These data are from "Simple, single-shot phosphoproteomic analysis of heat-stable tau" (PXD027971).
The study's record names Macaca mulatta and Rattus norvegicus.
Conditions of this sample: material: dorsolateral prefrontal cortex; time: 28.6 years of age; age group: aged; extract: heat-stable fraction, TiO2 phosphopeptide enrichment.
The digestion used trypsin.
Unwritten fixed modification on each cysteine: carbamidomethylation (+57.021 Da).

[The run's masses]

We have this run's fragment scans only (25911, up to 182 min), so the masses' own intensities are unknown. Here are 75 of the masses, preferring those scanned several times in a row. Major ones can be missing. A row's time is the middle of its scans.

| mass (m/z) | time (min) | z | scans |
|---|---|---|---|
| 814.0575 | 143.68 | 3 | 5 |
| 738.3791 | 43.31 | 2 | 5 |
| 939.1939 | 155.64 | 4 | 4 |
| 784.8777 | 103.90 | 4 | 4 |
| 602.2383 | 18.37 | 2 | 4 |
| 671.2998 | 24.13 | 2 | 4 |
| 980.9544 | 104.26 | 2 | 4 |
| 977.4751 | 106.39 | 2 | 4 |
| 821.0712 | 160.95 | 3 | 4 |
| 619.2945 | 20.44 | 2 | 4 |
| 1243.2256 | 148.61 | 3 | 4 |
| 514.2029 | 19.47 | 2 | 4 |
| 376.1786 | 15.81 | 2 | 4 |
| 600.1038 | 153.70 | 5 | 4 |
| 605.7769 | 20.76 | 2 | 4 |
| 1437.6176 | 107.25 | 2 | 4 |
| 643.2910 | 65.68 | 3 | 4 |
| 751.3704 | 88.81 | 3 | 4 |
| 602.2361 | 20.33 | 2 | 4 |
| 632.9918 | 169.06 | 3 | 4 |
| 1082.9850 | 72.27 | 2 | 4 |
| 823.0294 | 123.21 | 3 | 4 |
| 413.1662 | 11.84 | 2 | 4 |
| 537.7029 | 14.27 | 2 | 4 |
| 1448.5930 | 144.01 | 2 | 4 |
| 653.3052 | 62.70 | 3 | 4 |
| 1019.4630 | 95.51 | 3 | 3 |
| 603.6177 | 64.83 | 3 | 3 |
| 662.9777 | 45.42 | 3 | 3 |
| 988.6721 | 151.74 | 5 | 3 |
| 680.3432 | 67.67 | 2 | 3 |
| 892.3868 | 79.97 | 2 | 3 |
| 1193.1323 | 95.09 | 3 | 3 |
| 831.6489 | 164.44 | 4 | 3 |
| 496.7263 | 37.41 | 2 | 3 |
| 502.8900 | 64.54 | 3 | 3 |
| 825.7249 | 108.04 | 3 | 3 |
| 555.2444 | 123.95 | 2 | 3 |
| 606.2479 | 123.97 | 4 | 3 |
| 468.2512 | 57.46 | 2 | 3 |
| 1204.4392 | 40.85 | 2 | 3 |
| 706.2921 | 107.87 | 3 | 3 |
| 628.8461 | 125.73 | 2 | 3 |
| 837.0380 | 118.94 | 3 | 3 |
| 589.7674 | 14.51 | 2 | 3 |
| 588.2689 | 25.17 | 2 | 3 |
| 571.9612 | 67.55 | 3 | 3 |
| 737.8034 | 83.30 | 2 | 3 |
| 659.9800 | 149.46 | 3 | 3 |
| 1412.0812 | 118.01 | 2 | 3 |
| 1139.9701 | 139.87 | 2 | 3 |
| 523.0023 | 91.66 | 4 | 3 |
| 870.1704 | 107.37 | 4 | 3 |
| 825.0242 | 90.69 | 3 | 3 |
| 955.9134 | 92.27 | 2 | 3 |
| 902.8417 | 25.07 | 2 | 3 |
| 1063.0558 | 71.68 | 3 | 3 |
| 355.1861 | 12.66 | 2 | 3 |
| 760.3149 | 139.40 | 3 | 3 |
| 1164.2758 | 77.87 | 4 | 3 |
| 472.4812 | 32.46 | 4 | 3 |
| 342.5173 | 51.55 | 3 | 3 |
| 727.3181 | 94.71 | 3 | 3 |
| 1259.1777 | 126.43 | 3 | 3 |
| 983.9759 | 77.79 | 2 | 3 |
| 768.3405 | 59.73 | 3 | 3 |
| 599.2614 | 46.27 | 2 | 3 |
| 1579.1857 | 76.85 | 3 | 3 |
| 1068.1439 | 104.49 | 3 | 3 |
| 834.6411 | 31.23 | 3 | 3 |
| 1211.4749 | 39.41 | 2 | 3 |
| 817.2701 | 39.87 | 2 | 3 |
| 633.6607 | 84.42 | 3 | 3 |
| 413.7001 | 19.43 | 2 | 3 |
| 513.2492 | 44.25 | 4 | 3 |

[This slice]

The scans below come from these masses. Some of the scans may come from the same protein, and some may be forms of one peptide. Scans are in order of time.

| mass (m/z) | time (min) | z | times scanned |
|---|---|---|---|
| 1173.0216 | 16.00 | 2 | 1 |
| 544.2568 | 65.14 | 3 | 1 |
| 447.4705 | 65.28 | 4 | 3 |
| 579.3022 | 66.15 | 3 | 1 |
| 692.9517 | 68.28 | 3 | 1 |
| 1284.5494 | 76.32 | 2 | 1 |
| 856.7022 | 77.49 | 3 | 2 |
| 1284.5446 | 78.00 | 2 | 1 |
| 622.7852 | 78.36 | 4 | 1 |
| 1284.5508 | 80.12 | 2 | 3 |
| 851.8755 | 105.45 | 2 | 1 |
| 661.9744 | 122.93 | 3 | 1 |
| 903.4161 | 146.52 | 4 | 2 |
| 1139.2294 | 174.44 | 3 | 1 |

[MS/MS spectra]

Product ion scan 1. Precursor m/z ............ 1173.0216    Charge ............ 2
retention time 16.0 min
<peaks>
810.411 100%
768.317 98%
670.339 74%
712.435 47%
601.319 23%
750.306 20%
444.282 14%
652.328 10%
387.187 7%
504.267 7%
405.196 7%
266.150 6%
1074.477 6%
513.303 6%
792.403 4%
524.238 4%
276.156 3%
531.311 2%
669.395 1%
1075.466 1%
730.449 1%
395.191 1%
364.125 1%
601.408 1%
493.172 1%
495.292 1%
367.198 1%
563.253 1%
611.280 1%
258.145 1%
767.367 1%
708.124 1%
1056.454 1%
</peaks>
Peptide: unassigned

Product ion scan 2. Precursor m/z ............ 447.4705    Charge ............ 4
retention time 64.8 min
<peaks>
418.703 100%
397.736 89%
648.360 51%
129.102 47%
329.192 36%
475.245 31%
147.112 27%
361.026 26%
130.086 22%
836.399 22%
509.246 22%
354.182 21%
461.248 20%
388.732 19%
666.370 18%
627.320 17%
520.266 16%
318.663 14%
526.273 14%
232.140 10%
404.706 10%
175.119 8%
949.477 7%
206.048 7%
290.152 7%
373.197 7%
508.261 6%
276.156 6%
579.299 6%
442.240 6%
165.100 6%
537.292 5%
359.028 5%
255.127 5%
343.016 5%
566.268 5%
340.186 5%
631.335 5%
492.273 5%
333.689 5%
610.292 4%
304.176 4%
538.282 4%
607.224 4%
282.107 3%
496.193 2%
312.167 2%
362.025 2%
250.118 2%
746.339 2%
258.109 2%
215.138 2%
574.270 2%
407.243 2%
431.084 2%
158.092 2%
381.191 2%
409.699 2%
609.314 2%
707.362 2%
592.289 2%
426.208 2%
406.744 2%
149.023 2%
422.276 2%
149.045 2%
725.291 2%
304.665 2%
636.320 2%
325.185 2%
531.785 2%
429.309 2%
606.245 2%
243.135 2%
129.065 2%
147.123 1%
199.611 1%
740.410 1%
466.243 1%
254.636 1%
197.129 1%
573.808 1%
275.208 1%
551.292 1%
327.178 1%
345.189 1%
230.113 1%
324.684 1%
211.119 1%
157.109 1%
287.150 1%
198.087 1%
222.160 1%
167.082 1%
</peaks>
Peptide: ARVDHGAEIITQS[+79.9663]PGR 99%
Protein: Microtubule-associated protein (EGK_04746, G7N8T0)
Assigned peaks:
157.109  y1-H2O
158.092  y1-NH3
165.100  y3^2
175.119  y1
199.611  y4-H3PO4^2
211.119  b2-NH3
232.140  y2
258.109  GAE internal
290.152  b5^2
312.167  y3-NH3
318.663  b6^2
329.192  y3
354.182  b7^2
409.699  b8-H2O^2
418.703  b8^2
442.240  b4
466.243  b9-H2O^2
475.245  b9^2
496.193  y4
508.261  RVDH internal
526.273  y5-H3PO4
531.785  b10^2
579.299  b5
607.224  y5-NH3
627.320  y6-H3PO4
636.320  b6
707.362  b7
725.291  y6
740.410  y7-H3PO4
836.399  b8
949.477  b9

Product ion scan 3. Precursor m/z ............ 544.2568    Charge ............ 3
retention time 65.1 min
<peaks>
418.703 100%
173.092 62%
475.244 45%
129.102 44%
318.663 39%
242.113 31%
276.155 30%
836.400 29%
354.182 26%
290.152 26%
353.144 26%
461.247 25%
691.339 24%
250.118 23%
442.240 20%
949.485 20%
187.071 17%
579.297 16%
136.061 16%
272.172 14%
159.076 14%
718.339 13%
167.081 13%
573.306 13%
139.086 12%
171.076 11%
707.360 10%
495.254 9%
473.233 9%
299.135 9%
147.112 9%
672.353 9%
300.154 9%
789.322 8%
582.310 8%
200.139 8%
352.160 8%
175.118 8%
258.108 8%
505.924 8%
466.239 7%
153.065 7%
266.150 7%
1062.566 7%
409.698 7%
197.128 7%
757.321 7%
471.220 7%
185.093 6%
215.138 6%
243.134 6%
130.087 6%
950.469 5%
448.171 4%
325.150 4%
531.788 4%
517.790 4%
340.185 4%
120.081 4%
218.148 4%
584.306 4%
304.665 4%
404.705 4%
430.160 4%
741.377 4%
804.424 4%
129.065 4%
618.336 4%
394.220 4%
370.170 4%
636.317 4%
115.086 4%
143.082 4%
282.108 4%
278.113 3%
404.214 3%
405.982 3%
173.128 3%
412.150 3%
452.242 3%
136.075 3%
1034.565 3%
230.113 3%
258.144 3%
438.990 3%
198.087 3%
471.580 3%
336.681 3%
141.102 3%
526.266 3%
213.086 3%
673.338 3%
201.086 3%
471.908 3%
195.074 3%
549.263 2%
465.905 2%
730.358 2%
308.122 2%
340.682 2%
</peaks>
Relative to scan 2, the neutral mass is about 156.10 Da lighter. Recurring here: scan 2's b6^2, b7, b7^2, b8, b8^2, b9, b9^2 and b10^2. Shifted by that mass: that scan's y3 to 173.092 (y2 here).
Peptide: ARVDHGAEIITQS[+79.9663]PG 98%
Protein: Microtubule-associated protein (EGK_04746, G7N8T0)
Assigned peaks:
129.065  GA internal
173.092  y2
197.128  IT-H2O internal
201.086  AE internal
215.138  IT internal
230.113  TQ internal
242.113  y3-H3PO4
243.134  EI internal
258.108  GAE internal
290.152  b5^2
318.663  b6^2
352.160  VDH internal
354.182  b7^2
370.170  y4-H3PO4
409.698  b8-H2O^2
418.703  b8^2
442.240  b4
466.239  b9-H2O^2
471.220  y5-H3PO4
475.244  b9^2
531.788  b10^2
573.306  b11-H2O^2
579.297  b5
582.310  b11^2
584.306  y6-H3PO4
636.317  b6
707.360  b7
836.400  b8
949.485  b9
1034.565  a10
1062.566  b10

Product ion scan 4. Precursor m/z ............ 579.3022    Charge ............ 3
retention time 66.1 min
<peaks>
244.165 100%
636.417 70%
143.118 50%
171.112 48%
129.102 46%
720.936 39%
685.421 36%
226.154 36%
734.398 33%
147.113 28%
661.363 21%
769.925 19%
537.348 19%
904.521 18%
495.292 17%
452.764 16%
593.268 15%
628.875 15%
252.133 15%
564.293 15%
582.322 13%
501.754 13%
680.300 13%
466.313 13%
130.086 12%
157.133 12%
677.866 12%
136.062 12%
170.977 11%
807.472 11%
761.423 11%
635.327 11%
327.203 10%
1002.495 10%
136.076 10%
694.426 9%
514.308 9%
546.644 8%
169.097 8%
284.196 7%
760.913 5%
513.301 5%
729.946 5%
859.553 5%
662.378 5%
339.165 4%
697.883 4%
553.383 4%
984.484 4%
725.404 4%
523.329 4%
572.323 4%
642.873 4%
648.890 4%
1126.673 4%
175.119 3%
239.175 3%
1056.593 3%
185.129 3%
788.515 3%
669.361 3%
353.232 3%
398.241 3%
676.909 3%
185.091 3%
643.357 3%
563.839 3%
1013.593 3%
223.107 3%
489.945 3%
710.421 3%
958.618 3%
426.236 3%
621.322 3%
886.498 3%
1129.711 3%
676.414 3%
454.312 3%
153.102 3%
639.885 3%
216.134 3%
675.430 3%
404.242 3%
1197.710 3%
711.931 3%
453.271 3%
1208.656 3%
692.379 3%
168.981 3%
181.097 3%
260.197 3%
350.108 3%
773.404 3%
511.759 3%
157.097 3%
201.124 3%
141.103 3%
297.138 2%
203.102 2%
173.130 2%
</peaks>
Peptide: VAIIRT[+79.9663]PPKSPAT[+79.9663]PK 99%
Protein: Microtubule-associated protein (EGK_04746, G7N8T0)
Assigned peaks:
129.102  y1-H2O
130.086  y1-NH3
141.103  PA-CO internal
143.118  a2
147.113  y1
153.102  b2-H2O
157.097  SP-CO internal
157.133  AI-CO internal
169.097  PA internal
171.112  b2
185.091  SP internal
185.129  AI internal
216.134  KS internal
226.154  y2-H2O
244.165  y2
284.196  b3
297.138  y5^2
327.203  y3-H3PO4
350.108  PAT[+79.9663] internal
398.241  y4-H3PO4
404.242  y8-H3PO4^2
452.764  y9-H3PO4^2
454.312  AIIR internal
495.292  y5-H3PO4
501.754  y9^2
523.329  b10-H3PO4^2
546.644  parent-H3PO4^3
553.383  b5
564.293  IIRT[+79.9663] internal
572.323  b10^2
582.322  y6-H3PO4
593.268  y5
621.322  y11-H3PO4^2
636.417  b6-H3PO4
677.866  y12-H3PO4^2
680.300  y6
697.883  b13-H3PO4^2
710.421  y7-H3PO4
734.398  b6
769.925  y14-H3PO4^2
807.472  y8-H3PO4
904.521  y9-H3PO4
958.618  b9-H3PO4
984.484  y9-H2O
1002.495  y9
1056.593  b9

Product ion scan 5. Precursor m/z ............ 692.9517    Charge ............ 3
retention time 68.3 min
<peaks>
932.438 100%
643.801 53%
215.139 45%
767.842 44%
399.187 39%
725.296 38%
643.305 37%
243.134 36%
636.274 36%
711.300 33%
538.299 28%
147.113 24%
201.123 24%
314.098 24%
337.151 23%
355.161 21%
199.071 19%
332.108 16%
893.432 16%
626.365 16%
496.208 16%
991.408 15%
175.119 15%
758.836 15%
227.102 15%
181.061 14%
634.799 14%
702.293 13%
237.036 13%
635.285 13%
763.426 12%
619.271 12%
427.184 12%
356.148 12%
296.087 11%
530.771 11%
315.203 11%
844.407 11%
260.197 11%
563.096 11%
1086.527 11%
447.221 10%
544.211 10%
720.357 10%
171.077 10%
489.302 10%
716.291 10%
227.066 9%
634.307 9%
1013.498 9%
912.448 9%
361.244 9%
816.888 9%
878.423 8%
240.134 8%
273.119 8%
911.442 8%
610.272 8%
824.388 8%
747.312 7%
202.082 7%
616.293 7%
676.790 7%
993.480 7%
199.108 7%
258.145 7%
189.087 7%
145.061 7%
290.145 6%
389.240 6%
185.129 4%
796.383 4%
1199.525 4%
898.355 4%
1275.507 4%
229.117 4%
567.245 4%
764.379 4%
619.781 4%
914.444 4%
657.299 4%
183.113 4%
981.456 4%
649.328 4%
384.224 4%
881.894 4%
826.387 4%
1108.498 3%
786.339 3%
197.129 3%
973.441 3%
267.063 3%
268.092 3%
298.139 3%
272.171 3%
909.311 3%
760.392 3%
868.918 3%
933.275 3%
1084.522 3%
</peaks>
Peptide: ESDILS[+79.9663]DEDDDHHQTLK 99%
Protein: TIAM Rac1 associated GEF 2 (EGK_15234, G7MQ27)
Assigned peaks:
147.113  y1
189.087  a2
199.071  b2-H2O
260.197  y2
314.098  b3-H2O
332.108  b3
361.244  y3
427.184  b4-H2O
489.302  y4
610.272  y10-H2O^2
619.271  y10^2
626.365  y5
676.790  y11^2
711.300  y12-H3PO4^2
763.426  y6
767.842  y13-H3PO4^2
824.388  y14-H3PO4^2
881.894  y15-H3PO4^2
993.480  y8
1108.498  y9

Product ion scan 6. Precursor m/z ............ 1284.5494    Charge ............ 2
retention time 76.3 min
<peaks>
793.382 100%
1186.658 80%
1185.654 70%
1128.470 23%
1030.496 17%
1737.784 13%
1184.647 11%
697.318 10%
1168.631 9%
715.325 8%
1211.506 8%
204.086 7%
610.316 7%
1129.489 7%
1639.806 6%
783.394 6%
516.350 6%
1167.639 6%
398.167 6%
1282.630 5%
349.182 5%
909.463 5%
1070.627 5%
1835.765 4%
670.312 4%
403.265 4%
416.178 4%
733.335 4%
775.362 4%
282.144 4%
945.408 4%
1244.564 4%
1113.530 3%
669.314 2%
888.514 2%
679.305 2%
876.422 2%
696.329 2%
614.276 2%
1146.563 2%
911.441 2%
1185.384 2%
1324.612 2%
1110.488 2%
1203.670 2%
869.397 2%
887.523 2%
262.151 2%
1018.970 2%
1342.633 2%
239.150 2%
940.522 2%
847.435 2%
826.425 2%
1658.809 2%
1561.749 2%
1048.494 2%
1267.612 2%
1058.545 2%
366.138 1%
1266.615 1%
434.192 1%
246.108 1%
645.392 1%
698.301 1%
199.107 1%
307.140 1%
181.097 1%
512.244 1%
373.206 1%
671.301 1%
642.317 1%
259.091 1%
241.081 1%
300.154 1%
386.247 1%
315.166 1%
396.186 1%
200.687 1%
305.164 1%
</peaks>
Peptide: SGTSTPTTPGSTAIT[+79.9663]PGT[+79.9663]PPSYSSR 95%
Protein: Microtubule-associated protein (EGK_04746, G7N8T0)
Assigned peaks:
246.108  b3
262.151  y2
282.144  PPS internal
300.154  TPT internal
349.182  y3
373.206  STAI internal
416.178  b5-H2O
434.192  b5
512.244  y4
614.276  b7-H2O
679.305  y6-NH3
696.329  y6
715.325  b8-H2O
733.335  b8
793.382  y7
869.397  b10-H2O
876.422  y8-H3PO4
1018.970  y20-H3PO4^2
1030.496  y10-H3PO4
1128.470  y10
1211.506  y11-H3PO4
1737.784  y17-H3PO4
1835.765  y17

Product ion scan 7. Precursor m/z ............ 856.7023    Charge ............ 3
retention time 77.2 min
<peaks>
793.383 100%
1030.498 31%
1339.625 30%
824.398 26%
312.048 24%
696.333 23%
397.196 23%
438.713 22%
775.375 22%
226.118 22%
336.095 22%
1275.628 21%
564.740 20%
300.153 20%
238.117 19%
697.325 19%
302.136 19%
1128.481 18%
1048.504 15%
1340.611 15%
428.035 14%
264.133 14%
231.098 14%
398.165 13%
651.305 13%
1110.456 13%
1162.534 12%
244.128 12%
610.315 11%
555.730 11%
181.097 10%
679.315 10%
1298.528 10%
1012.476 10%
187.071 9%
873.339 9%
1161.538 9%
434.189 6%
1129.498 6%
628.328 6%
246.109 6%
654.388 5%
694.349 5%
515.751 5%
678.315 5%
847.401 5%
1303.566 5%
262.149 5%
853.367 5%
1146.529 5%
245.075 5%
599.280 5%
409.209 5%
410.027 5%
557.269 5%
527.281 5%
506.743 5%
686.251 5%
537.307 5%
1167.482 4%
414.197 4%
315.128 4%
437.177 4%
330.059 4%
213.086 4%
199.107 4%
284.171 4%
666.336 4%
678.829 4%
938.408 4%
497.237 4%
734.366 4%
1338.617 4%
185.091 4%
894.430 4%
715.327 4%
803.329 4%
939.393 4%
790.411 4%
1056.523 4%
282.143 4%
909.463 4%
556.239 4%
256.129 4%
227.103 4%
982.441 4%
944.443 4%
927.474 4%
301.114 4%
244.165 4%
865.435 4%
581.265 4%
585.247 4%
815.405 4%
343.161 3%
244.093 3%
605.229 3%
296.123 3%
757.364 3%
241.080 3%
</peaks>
Same neutral mass as scan 6, at another charge. The peaks in common include scan 6's b3, b5, y2, y6, y7 and y10.
Peptide: SGTSTPTTPGSTAIT[+79.9663]PGT[+79.9663]PPSYSSR 80%
Protein: Microtubule-associated protein (EGK_04746, G7N8T0), if the peptide is right
Assigned peaks:
238.117  TPG-H2O internal
246.109  b3
256.129  TPG internal
262.149  y2
264.133  PPS-H2O internal
282.143  PPS internal
300.153  TPT internal
315.128  b4-H2O
336.095  T[+79.9663]PG internal
343.161  TPGS internal
397.196  y7^2
414.197  PGSTA internal
434.189  b5
438.713  y8-H3PO4^2
515.751  y10-H3PO4^2
527.281  PGSTAI internal
555.730  y10-H2O^2
564.740  y10^2
581.265  y5-H2O
599.280  y5
678.315  y6-H2O
696.333  y6
715.327  b8-H2O
775.375  y7-H2O
793.383  y7
1030.498  y10-H3PO4
1110.456  y10-H2O
1128.481  y10
1146.529  b13

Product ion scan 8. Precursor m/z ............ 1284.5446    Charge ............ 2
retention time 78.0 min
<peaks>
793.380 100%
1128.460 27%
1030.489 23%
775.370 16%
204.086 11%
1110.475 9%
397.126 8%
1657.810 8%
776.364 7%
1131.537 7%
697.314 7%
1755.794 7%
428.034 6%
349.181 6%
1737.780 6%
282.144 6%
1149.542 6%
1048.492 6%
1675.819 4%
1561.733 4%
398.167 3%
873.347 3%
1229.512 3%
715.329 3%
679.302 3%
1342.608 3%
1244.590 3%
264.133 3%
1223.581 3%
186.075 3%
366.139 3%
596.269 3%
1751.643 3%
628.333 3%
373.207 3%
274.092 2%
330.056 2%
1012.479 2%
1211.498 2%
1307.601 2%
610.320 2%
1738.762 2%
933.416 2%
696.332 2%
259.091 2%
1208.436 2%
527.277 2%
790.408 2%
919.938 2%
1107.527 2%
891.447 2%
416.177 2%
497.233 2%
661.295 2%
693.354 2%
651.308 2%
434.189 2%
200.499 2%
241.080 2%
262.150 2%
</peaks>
Peptide: SGTSTPTT[+79.9663]PGSTAITPGT[+79.9663]PPSYSSR 40% or SGTST[+79.9663]PTTPGSTAITPGT[+79.9663]PPSYSSR 10% or S[+79.9663]GTSTPTTPGSTAITPGT[+79.9663]PPSYSSR 10% or SGTSTPT[+79.9663]TPGSTAITPGT[+79.9663]PPSYSSR 10%
Protein: Microtubule-associated protein (EGK_04746, G7N8T0), if the peptide is right
Assigned peaks, taking the likeliest candidate:
262.150  y2
264.133  PPS-H2O internal
282.144  PPS internal
349.181  y3
373.207  STAI internal
416.177  b5-H2O
434.189  b5
527.277  PGSTAI internal
679.302  y6-NH3
696.332  y6
715.329  b8-H3PO4
775.370  y7-H2O
776.364  y7-NH3
793.380  y7
1030.489  y10-H3PO4
1110.475  y10-H2O
1128.460  y10
1131.537  y11-H3PO4
1211.498  y11-H2O
1229.512  y11
1342.608  y12
1657.810  y17-H3PO4
1737.780  y17-H2O
1738.762  y17-NH3
1755.794  y17

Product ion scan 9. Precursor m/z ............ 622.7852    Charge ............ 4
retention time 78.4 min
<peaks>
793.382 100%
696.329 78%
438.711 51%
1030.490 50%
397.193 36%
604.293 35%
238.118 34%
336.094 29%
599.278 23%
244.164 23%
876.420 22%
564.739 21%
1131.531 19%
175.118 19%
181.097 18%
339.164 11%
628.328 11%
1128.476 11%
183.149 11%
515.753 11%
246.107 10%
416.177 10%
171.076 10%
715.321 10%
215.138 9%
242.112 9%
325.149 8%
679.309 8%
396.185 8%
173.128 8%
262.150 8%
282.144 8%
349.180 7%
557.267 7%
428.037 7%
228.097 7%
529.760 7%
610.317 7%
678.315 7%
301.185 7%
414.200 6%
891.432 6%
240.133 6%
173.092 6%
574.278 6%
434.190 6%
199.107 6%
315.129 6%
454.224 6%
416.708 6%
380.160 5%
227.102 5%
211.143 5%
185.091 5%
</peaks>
Compared with scan 6, this peptide measures about 79.97 Da lighter. Shared peaks include that scan's b3, b5, y2, y3, y6, y7 and y10.
Peptide: SGTSTPTTPGSTAITPGT[+79.9663]PPSYSSR 90%
Protein: Microtubule-associated protein (EGK_04746, G7N8T0)
Assigned peaks:
173.092  TA internal
175.118  y1
181.097  TP-H2O internal
185.091  PS internal
199.107  TP internal
215.138  IT internal
228.097  b3-H2O
242.112  PGS internal
246.107  b3
262.150  y2
282.144  PPS internal
315.129  b4-H2O
336.094  PGT[+79.9663] internal
349.180  y3
397.193  y7^2
414.200  PGSTA internal
416.177  b5-H2O
434.190  b5
438.711  y8-H3PO4^2
515.753  y10-H3PO4^2
564.739  y10^2
599.278  y5
678.315  y6-H2O
679.309  y6-NH3
696.329  y6
715.321  b8-H2O
793.382  y7
876.420  y8-H3PO4
1030.490  y10-H3PO4
1128.476  y10
1131.531  y11-H3PO4

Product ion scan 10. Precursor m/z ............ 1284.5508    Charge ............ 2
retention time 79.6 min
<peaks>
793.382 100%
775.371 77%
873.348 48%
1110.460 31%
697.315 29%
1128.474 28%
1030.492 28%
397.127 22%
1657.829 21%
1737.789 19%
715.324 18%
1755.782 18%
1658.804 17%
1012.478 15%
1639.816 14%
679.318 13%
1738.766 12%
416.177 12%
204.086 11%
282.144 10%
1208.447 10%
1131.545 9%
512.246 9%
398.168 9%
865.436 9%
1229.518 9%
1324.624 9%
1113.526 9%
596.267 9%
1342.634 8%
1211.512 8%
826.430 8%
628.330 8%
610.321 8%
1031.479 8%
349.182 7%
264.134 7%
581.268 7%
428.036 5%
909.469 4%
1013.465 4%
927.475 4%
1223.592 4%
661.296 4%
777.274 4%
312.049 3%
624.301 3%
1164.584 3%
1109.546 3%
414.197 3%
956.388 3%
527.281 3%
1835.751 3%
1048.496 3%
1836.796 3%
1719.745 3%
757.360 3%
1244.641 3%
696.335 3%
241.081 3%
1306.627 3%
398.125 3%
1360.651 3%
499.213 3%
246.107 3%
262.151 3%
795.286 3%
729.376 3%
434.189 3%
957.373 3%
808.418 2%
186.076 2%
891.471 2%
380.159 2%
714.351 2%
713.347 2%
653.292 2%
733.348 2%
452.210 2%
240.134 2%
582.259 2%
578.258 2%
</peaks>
Peptide: SGTST[+79.9663]PTTPGSTAITPGTPPS[+79.9663]YSSR 25% or SGTS[+79.9663]TPTTPGSTAITPGTPPS[+79.9663]YSSR 20% or SGTSTPTT[+79.9663]PGSTAITPGTPPS[+79.9663]YSSR 15% or SGTSTPT[+79.9663]TPGSTAITPGTPPS[+79.9663]YSSR 5%
Protein: Microtubule-associated protein (EGK_04746, G7N8T0), if the peptide is right
Assigned peaks, taking the likeliest candidate:
246.107  b3
262.151  y2
349.182  y3
414.197  PGSTA internal
416.177  b5-H3PO4
512.246  y4
527.281  PGSTAI internal
581.268  y5-H3PO4
715.324  b8-H3PO4
775.371  y7-H3PO4
795.286  b8-H2O
873.348  y7
956.388  y8-H2O
957.373  y8-NH3
1030.492  y10-H3PO4
1110.460  y10-H2O
1128.474  y10
1131.545  y11-H3PO4
1211.512  y11-H2O
1229.518  y11
1342.634  b15-H3PO4
1657.829  y17-H3PO4
1737.789  y17-H2O
1738.766  y17-NH3
1755.782  y17

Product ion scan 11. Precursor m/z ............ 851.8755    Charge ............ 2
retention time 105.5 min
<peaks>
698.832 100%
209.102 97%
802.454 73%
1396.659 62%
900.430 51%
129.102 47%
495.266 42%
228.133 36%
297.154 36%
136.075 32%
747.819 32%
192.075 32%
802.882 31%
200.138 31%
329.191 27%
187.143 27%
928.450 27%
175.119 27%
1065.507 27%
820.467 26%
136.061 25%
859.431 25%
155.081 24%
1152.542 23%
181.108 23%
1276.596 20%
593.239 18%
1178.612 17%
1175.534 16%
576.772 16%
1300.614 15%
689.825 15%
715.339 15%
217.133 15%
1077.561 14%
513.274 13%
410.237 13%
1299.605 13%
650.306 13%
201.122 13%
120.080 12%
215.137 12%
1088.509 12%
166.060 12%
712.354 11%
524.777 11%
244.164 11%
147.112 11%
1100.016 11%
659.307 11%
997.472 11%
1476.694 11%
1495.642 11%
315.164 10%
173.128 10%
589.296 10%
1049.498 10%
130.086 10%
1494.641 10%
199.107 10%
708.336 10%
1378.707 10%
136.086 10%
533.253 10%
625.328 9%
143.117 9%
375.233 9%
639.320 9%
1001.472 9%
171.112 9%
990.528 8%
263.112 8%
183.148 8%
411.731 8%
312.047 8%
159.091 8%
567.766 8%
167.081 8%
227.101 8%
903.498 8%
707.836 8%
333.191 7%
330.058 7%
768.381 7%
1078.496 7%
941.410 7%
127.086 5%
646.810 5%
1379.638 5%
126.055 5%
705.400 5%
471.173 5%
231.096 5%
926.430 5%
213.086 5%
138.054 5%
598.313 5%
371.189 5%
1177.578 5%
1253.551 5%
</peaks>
Peptide: AHPFSHS[+79.9663]FSSYSIR 99%
Protein: TPD52 like 2 (TPD52L2, A0A1D5QXB8)
Assigned peaks:
120.080  imm. F
136.075  imm. Y
175.119  y1
181.108  a2
209.102  b2
375.233  y3
533.253  y9-H3PO4^2
576.772  y10-H3PO4^2
625.328  y5
650.306  y11-H3PO4^2
659.307  b6-H2O
698.832  y12-H3PO4^2
712.354  y6
747.819  y12^2
802.882  parent-H3PO4^2
859.431  y7
928.450  y8-H3PO4
1065.507  y9-H3PO4
1152.542  y10-H3PO4
1299.605  y11-H3PO4
1300.614  y11-H3PO4 isotope
1396.659  y12-H3PO4
1494.641  y12
1495.642  y12 isotope

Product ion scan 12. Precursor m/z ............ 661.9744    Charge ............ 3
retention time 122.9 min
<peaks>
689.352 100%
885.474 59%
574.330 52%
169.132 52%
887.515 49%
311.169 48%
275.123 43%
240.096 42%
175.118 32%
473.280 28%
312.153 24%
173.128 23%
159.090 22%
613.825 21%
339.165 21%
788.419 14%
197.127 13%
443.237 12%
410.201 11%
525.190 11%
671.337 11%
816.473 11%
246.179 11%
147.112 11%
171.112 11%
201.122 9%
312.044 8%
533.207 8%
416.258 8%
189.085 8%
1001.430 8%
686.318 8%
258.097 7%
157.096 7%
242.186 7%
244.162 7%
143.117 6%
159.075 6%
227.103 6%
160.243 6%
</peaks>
Peptide: GLLS[+79.9663]DSMTDVPVDTGVAAR 45% or GLLSDS[+79.9663]MTDVPVDTGVAAR 35% or GLLSDSMT[+79.9663]DVPVDTGVAAR 15%
Protein: TPD52 like 2 (TPD52L2, A0A1D5QXB8)
Assigned peaks, taking the likeliest candidate:
143.117  a2
157.096  GV internal
159.075  TG internal
169.132  VP-CO internal
171.112  b2
175.118  y1
197.127  VP internal
312.153  DVP internal
416.258  y4
443.237  y9^2
473.280  y5
574.330  y6
671.337  y7-H2O
686.318  b7-H3PO4
689.352  y7
788.419  y8
885.474  y9

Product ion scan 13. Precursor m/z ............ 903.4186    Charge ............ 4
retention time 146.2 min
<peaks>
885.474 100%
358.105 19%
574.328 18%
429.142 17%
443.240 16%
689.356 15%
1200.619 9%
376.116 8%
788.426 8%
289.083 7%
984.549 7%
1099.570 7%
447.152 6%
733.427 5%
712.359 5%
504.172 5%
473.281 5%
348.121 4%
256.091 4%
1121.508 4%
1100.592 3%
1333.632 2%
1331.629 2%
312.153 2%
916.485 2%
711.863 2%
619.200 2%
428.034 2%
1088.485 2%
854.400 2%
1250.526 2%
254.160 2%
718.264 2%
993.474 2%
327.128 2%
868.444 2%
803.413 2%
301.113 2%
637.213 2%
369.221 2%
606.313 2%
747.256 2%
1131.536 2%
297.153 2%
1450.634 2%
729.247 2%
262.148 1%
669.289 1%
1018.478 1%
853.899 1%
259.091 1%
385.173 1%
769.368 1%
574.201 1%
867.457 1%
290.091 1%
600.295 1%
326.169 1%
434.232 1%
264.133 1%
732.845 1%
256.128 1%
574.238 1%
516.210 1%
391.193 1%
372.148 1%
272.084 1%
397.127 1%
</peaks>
Peptide: [+42.0106]-MDSAGQDINLNS[+79.9663]PNKGLLSDSMTDVPVDTGVAAR 60% or [+42.0106]-MDSAGQDINLNSPNKGLLS[+79.9663]DSMTDVPVDTGVAAR 15% or [+42.0106]-MDSAGQDINLNSPNKGLLSDS[+79.9663]MTDVPVDTGVAAR 15%
Protein: a variant or close relative of TPD52 like 2 (TPD52L2, A0A1D5QXB8)
Assigned peaks, taking the likeliest candidate:
289.083  b2
301.113  GQD internal
312.153  DVP internal
348.121  a3
358.105  b3-H2O
372.148  AGQD internal
376.116  b3
429.142  b4-H2O
434.232  y9-H2O^2
443.240  y9^2
447.152  b4
473.281  y5
504.172  b5
574.328  y6
689.356  y7
729.247  b7-H2O
747.256  b7
788.426  y8
867.457  y9-H2O
868.444  y9-NH3
885.474  y9
984.549  y10
1099.570  y11
1200.619  y12

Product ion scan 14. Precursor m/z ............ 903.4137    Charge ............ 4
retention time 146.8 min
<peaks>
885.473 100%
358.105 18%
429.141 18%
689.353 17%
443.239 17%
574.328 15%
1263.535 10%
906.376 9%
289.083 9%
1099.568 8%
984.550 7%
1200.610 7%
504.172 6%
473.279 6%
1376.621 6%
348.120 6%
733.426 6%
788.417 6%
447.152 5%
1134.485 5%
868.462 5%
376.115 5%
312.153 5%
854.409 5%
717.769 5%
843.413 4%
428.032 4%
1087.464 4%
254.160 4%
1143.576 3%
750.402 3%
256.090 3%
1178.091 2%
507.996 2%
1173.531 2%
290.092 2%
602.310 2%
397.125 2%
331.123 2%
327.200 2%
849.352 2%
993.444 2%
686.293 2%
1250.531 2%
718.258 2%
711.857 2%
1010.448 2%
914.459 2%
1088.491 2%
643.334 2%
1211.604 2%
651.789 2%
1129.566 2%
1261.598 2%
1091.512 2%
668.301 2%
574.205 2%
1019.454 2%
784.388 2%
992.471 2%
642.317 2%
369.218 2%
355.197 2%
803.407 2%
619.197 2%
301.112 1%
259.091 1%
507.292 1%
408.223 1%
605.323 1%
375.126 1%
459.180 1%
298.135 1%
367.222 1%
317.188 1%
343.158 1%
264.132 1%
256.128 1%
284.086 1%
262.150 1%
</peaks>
Peptide: [+42.0106]-MDSAGQDINLNS[+79.9663]PNKGLLSDSMTDVPVDTGVAAR 65% or [+42.0106]-MDSAGQDINLNSPNKGLLS[+79.9663]DSMTDVPVDTGVAAR 15% or [+42.0106]-MDSAGQDINLNSPNKGLLSDS[+79.9663]MTDVPVDTGVAAR 10%
Protein: a variant or close relative of TPD52 like 2 (TPD52L2, A0A1D5QXB8)
Assigned peaks, taking the likeliest candidate:
289.083  b2
301.112  GQD internal
312.153  DVP internal
317.188  y3
331.123  DSAG internal
343.158  DIN internal
348.120  a3
358.105  b3-H2O
376.115  b3
429.141  b4-H2O
443.239  y9^2
447.152  b4
473.279  y5
504.172  b5
574.328  y6
689.353  y7
788.417  y8
885.473  y9
984.550  y10
1087.464  b10
1091.512  b21-H3PO4^2
1099.568  y11
1200.610  y12

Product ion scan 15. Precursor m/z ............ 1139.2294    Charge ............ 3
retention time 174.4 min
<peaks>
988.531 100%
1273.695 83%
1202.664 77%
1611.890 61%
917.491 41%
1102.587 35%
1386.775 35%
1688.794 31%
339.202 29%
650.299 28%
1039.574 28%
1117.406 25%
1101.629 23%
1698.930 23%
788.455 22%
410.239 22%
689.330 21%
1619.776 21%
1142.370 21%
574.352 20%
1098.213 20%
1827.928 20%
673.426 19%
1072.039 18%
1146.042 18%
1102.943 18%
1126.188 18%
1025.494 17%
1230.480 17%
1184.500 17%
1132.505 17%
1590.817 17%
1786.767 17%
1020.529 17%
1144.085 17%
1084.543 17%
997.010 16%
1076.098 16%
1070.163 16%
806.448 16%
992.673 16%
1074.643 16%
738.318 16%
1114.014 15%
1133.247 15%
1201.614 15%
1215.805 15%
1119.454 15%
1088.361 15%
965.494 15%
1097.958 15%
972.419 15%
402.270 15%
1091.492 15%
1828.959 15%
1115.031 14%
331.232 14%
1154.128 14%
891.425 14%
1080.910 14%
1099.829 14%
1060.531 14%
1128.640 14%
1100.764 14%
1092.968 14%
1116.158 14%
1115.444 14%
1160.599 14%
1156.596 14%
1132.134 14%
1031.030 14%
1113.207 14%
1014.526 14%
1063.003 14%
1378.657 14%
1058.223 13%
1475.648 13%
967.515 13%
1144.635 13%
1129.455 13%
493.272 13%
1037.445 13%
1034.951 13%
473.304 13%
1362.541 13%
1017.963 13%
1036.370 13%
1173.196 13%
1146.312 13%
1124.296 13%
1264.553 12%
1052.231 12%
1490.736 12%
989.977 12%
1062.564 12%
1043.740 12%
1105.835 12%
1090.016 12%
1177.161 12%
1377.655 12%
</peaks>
Peptide: RLS[+79.9663]NVSSS[+79.9663]GSINLLESPQLATLAEDVTAALAK 25% or RLS[+79.9663]NVS[+79.9663]SSGSINLLESPQLATLAEDVTAALAK 20% or RLS[+79.9663]NVSS[+79.9663]SGSINLLESPQLATLAEDVTAALAK 20% or RLS[+79.9663]NVSSSGS[+79.9663]INLLESPQLATLAEDVTAALAK 5%
Protein: Microtubule-associated protein (EGK_04746, G7N8T0), if the peptide is right
Assigned peaks, taking the likeliest candidate:
331.232  y3
339.202  PQL internal
402.270  y4
410.239  PQLA internal
473.304  y5
574.352  y6
650.299  b5
673.426  y7
689.330  b13-H3PO4^2
738.318  b13^2
788.455  y8
806.448  y16^2
917.491  y9
988.531  y10
1037.445  b10-H3PO4
1063.003  b19-H2O^2
1076.098  y21-NH3^2
1101.629  y11
1117.406  b10-H2O
1132.134  y22-H2O^2
1202.664  y12
1230.480  b11-H2O
1264.553  b12-H3PO4
1273.695  y13
1362.541  b12
1377.655  b13-H3PO4
1378.657  b13-H3PO4 isotope
1386.775  y14
1475.648  b13
1490.736  b14-H3PO4
1611.890  y16
1619.776  b15-H3PO4
1698.930  y17
1786.767  b16-H2O

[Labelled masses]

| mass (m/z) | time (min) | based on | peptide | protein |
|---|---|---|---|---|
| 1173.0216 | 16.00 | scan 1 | no label | - |
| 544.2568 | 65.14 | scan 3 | ARVDHGAEIITQS[+79.9663]PG | Microtubule-associated protein (G7N8T0) |
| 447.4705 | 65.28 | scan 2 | ARVDHGAEIITQS[+79.9663]PGR | Microtubule-associated protein (G7N8T0) |
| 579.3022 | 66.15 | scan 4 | VAIIRT[+79.9663]PPKSPAT[+79.9663]PK | Microtubule-associated protein (G7N8T0) |
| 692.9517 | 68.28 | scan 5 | ESDILS[+79.9663]DEDDDHHQTLK | TIAM Rac1 associated GEF 2 (G7MQ27) |
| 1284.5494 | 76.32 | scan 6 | SGTSTPTTPGSTAIT[+79.9663]PGT[+79.9663]PPSYSSR | Microtubule-associated protein (G7N8T0) |
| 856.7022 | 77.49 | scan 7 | SGTSTPTTPGSTAIT[+79.9663]PGT[+79.9663]PPSYSSR (uncertain) | Microtubule-associated protein (G7N8T0), if the peptide is right |
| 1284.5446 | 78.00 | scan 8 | SGTSTPTT[+79.9663]PGSTAITPGT[+79.9663]PPSYSSR (only a guess) | Microtubule-associated protein (G7N8T0), if the peptide is right |
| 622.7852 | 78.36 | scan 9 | SGTSTPTTPGSTAITPGT[+79.9663]PPSYSSR | Microtubule-associated protein (G7N8T0) |
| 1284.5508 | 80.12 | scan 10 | SGTST[+79.9663]PTTPGSTAITPGTPPS[+79.9663]YSSR (only a guess) | Microtubule-associated protein (G7N8T0), if the peptide is right |
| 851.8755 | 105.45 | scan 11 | AHPFSHS[+79.9663]FSSYSIR | TPD52L2 |
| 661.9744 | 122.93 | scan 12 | GLLS[+79.9663]DSMTDVPVDTGVAAR (site uncertain) | TPD52L2 |
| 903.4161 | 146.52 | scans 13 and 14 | [+42.0106]-MDSAGQDINLNS[+79.9663]PNKGLLSDSMTDVPVDTGVAAR (site uncertain) | a variant or close relative of TPD52L2 |
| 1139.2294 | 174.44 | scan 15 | RLS[+79.9663]NVSSS[+79.9663]GSINLLESPQLATLAEDVTAALAK (only a guess) | Microtubule-associated protein (G7N8T0), if the peptide is right |

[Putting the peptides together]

- Scans 2, 3, 4, 6 and 9: 4 peptides of Microtubule-associated protein (EGK_04746, G7N8T0). These scans cover residues 1588-1612, 1644-1658 and 1770-1785 of its 1827 residues. Scans 7, 8, 10 and 15 may belong here too.
- Scans 11, 12, 13 and 14: 3 peptides of TPD52 like 2 (TPD52L2, A0A1D5QXB8) or of its close relatives.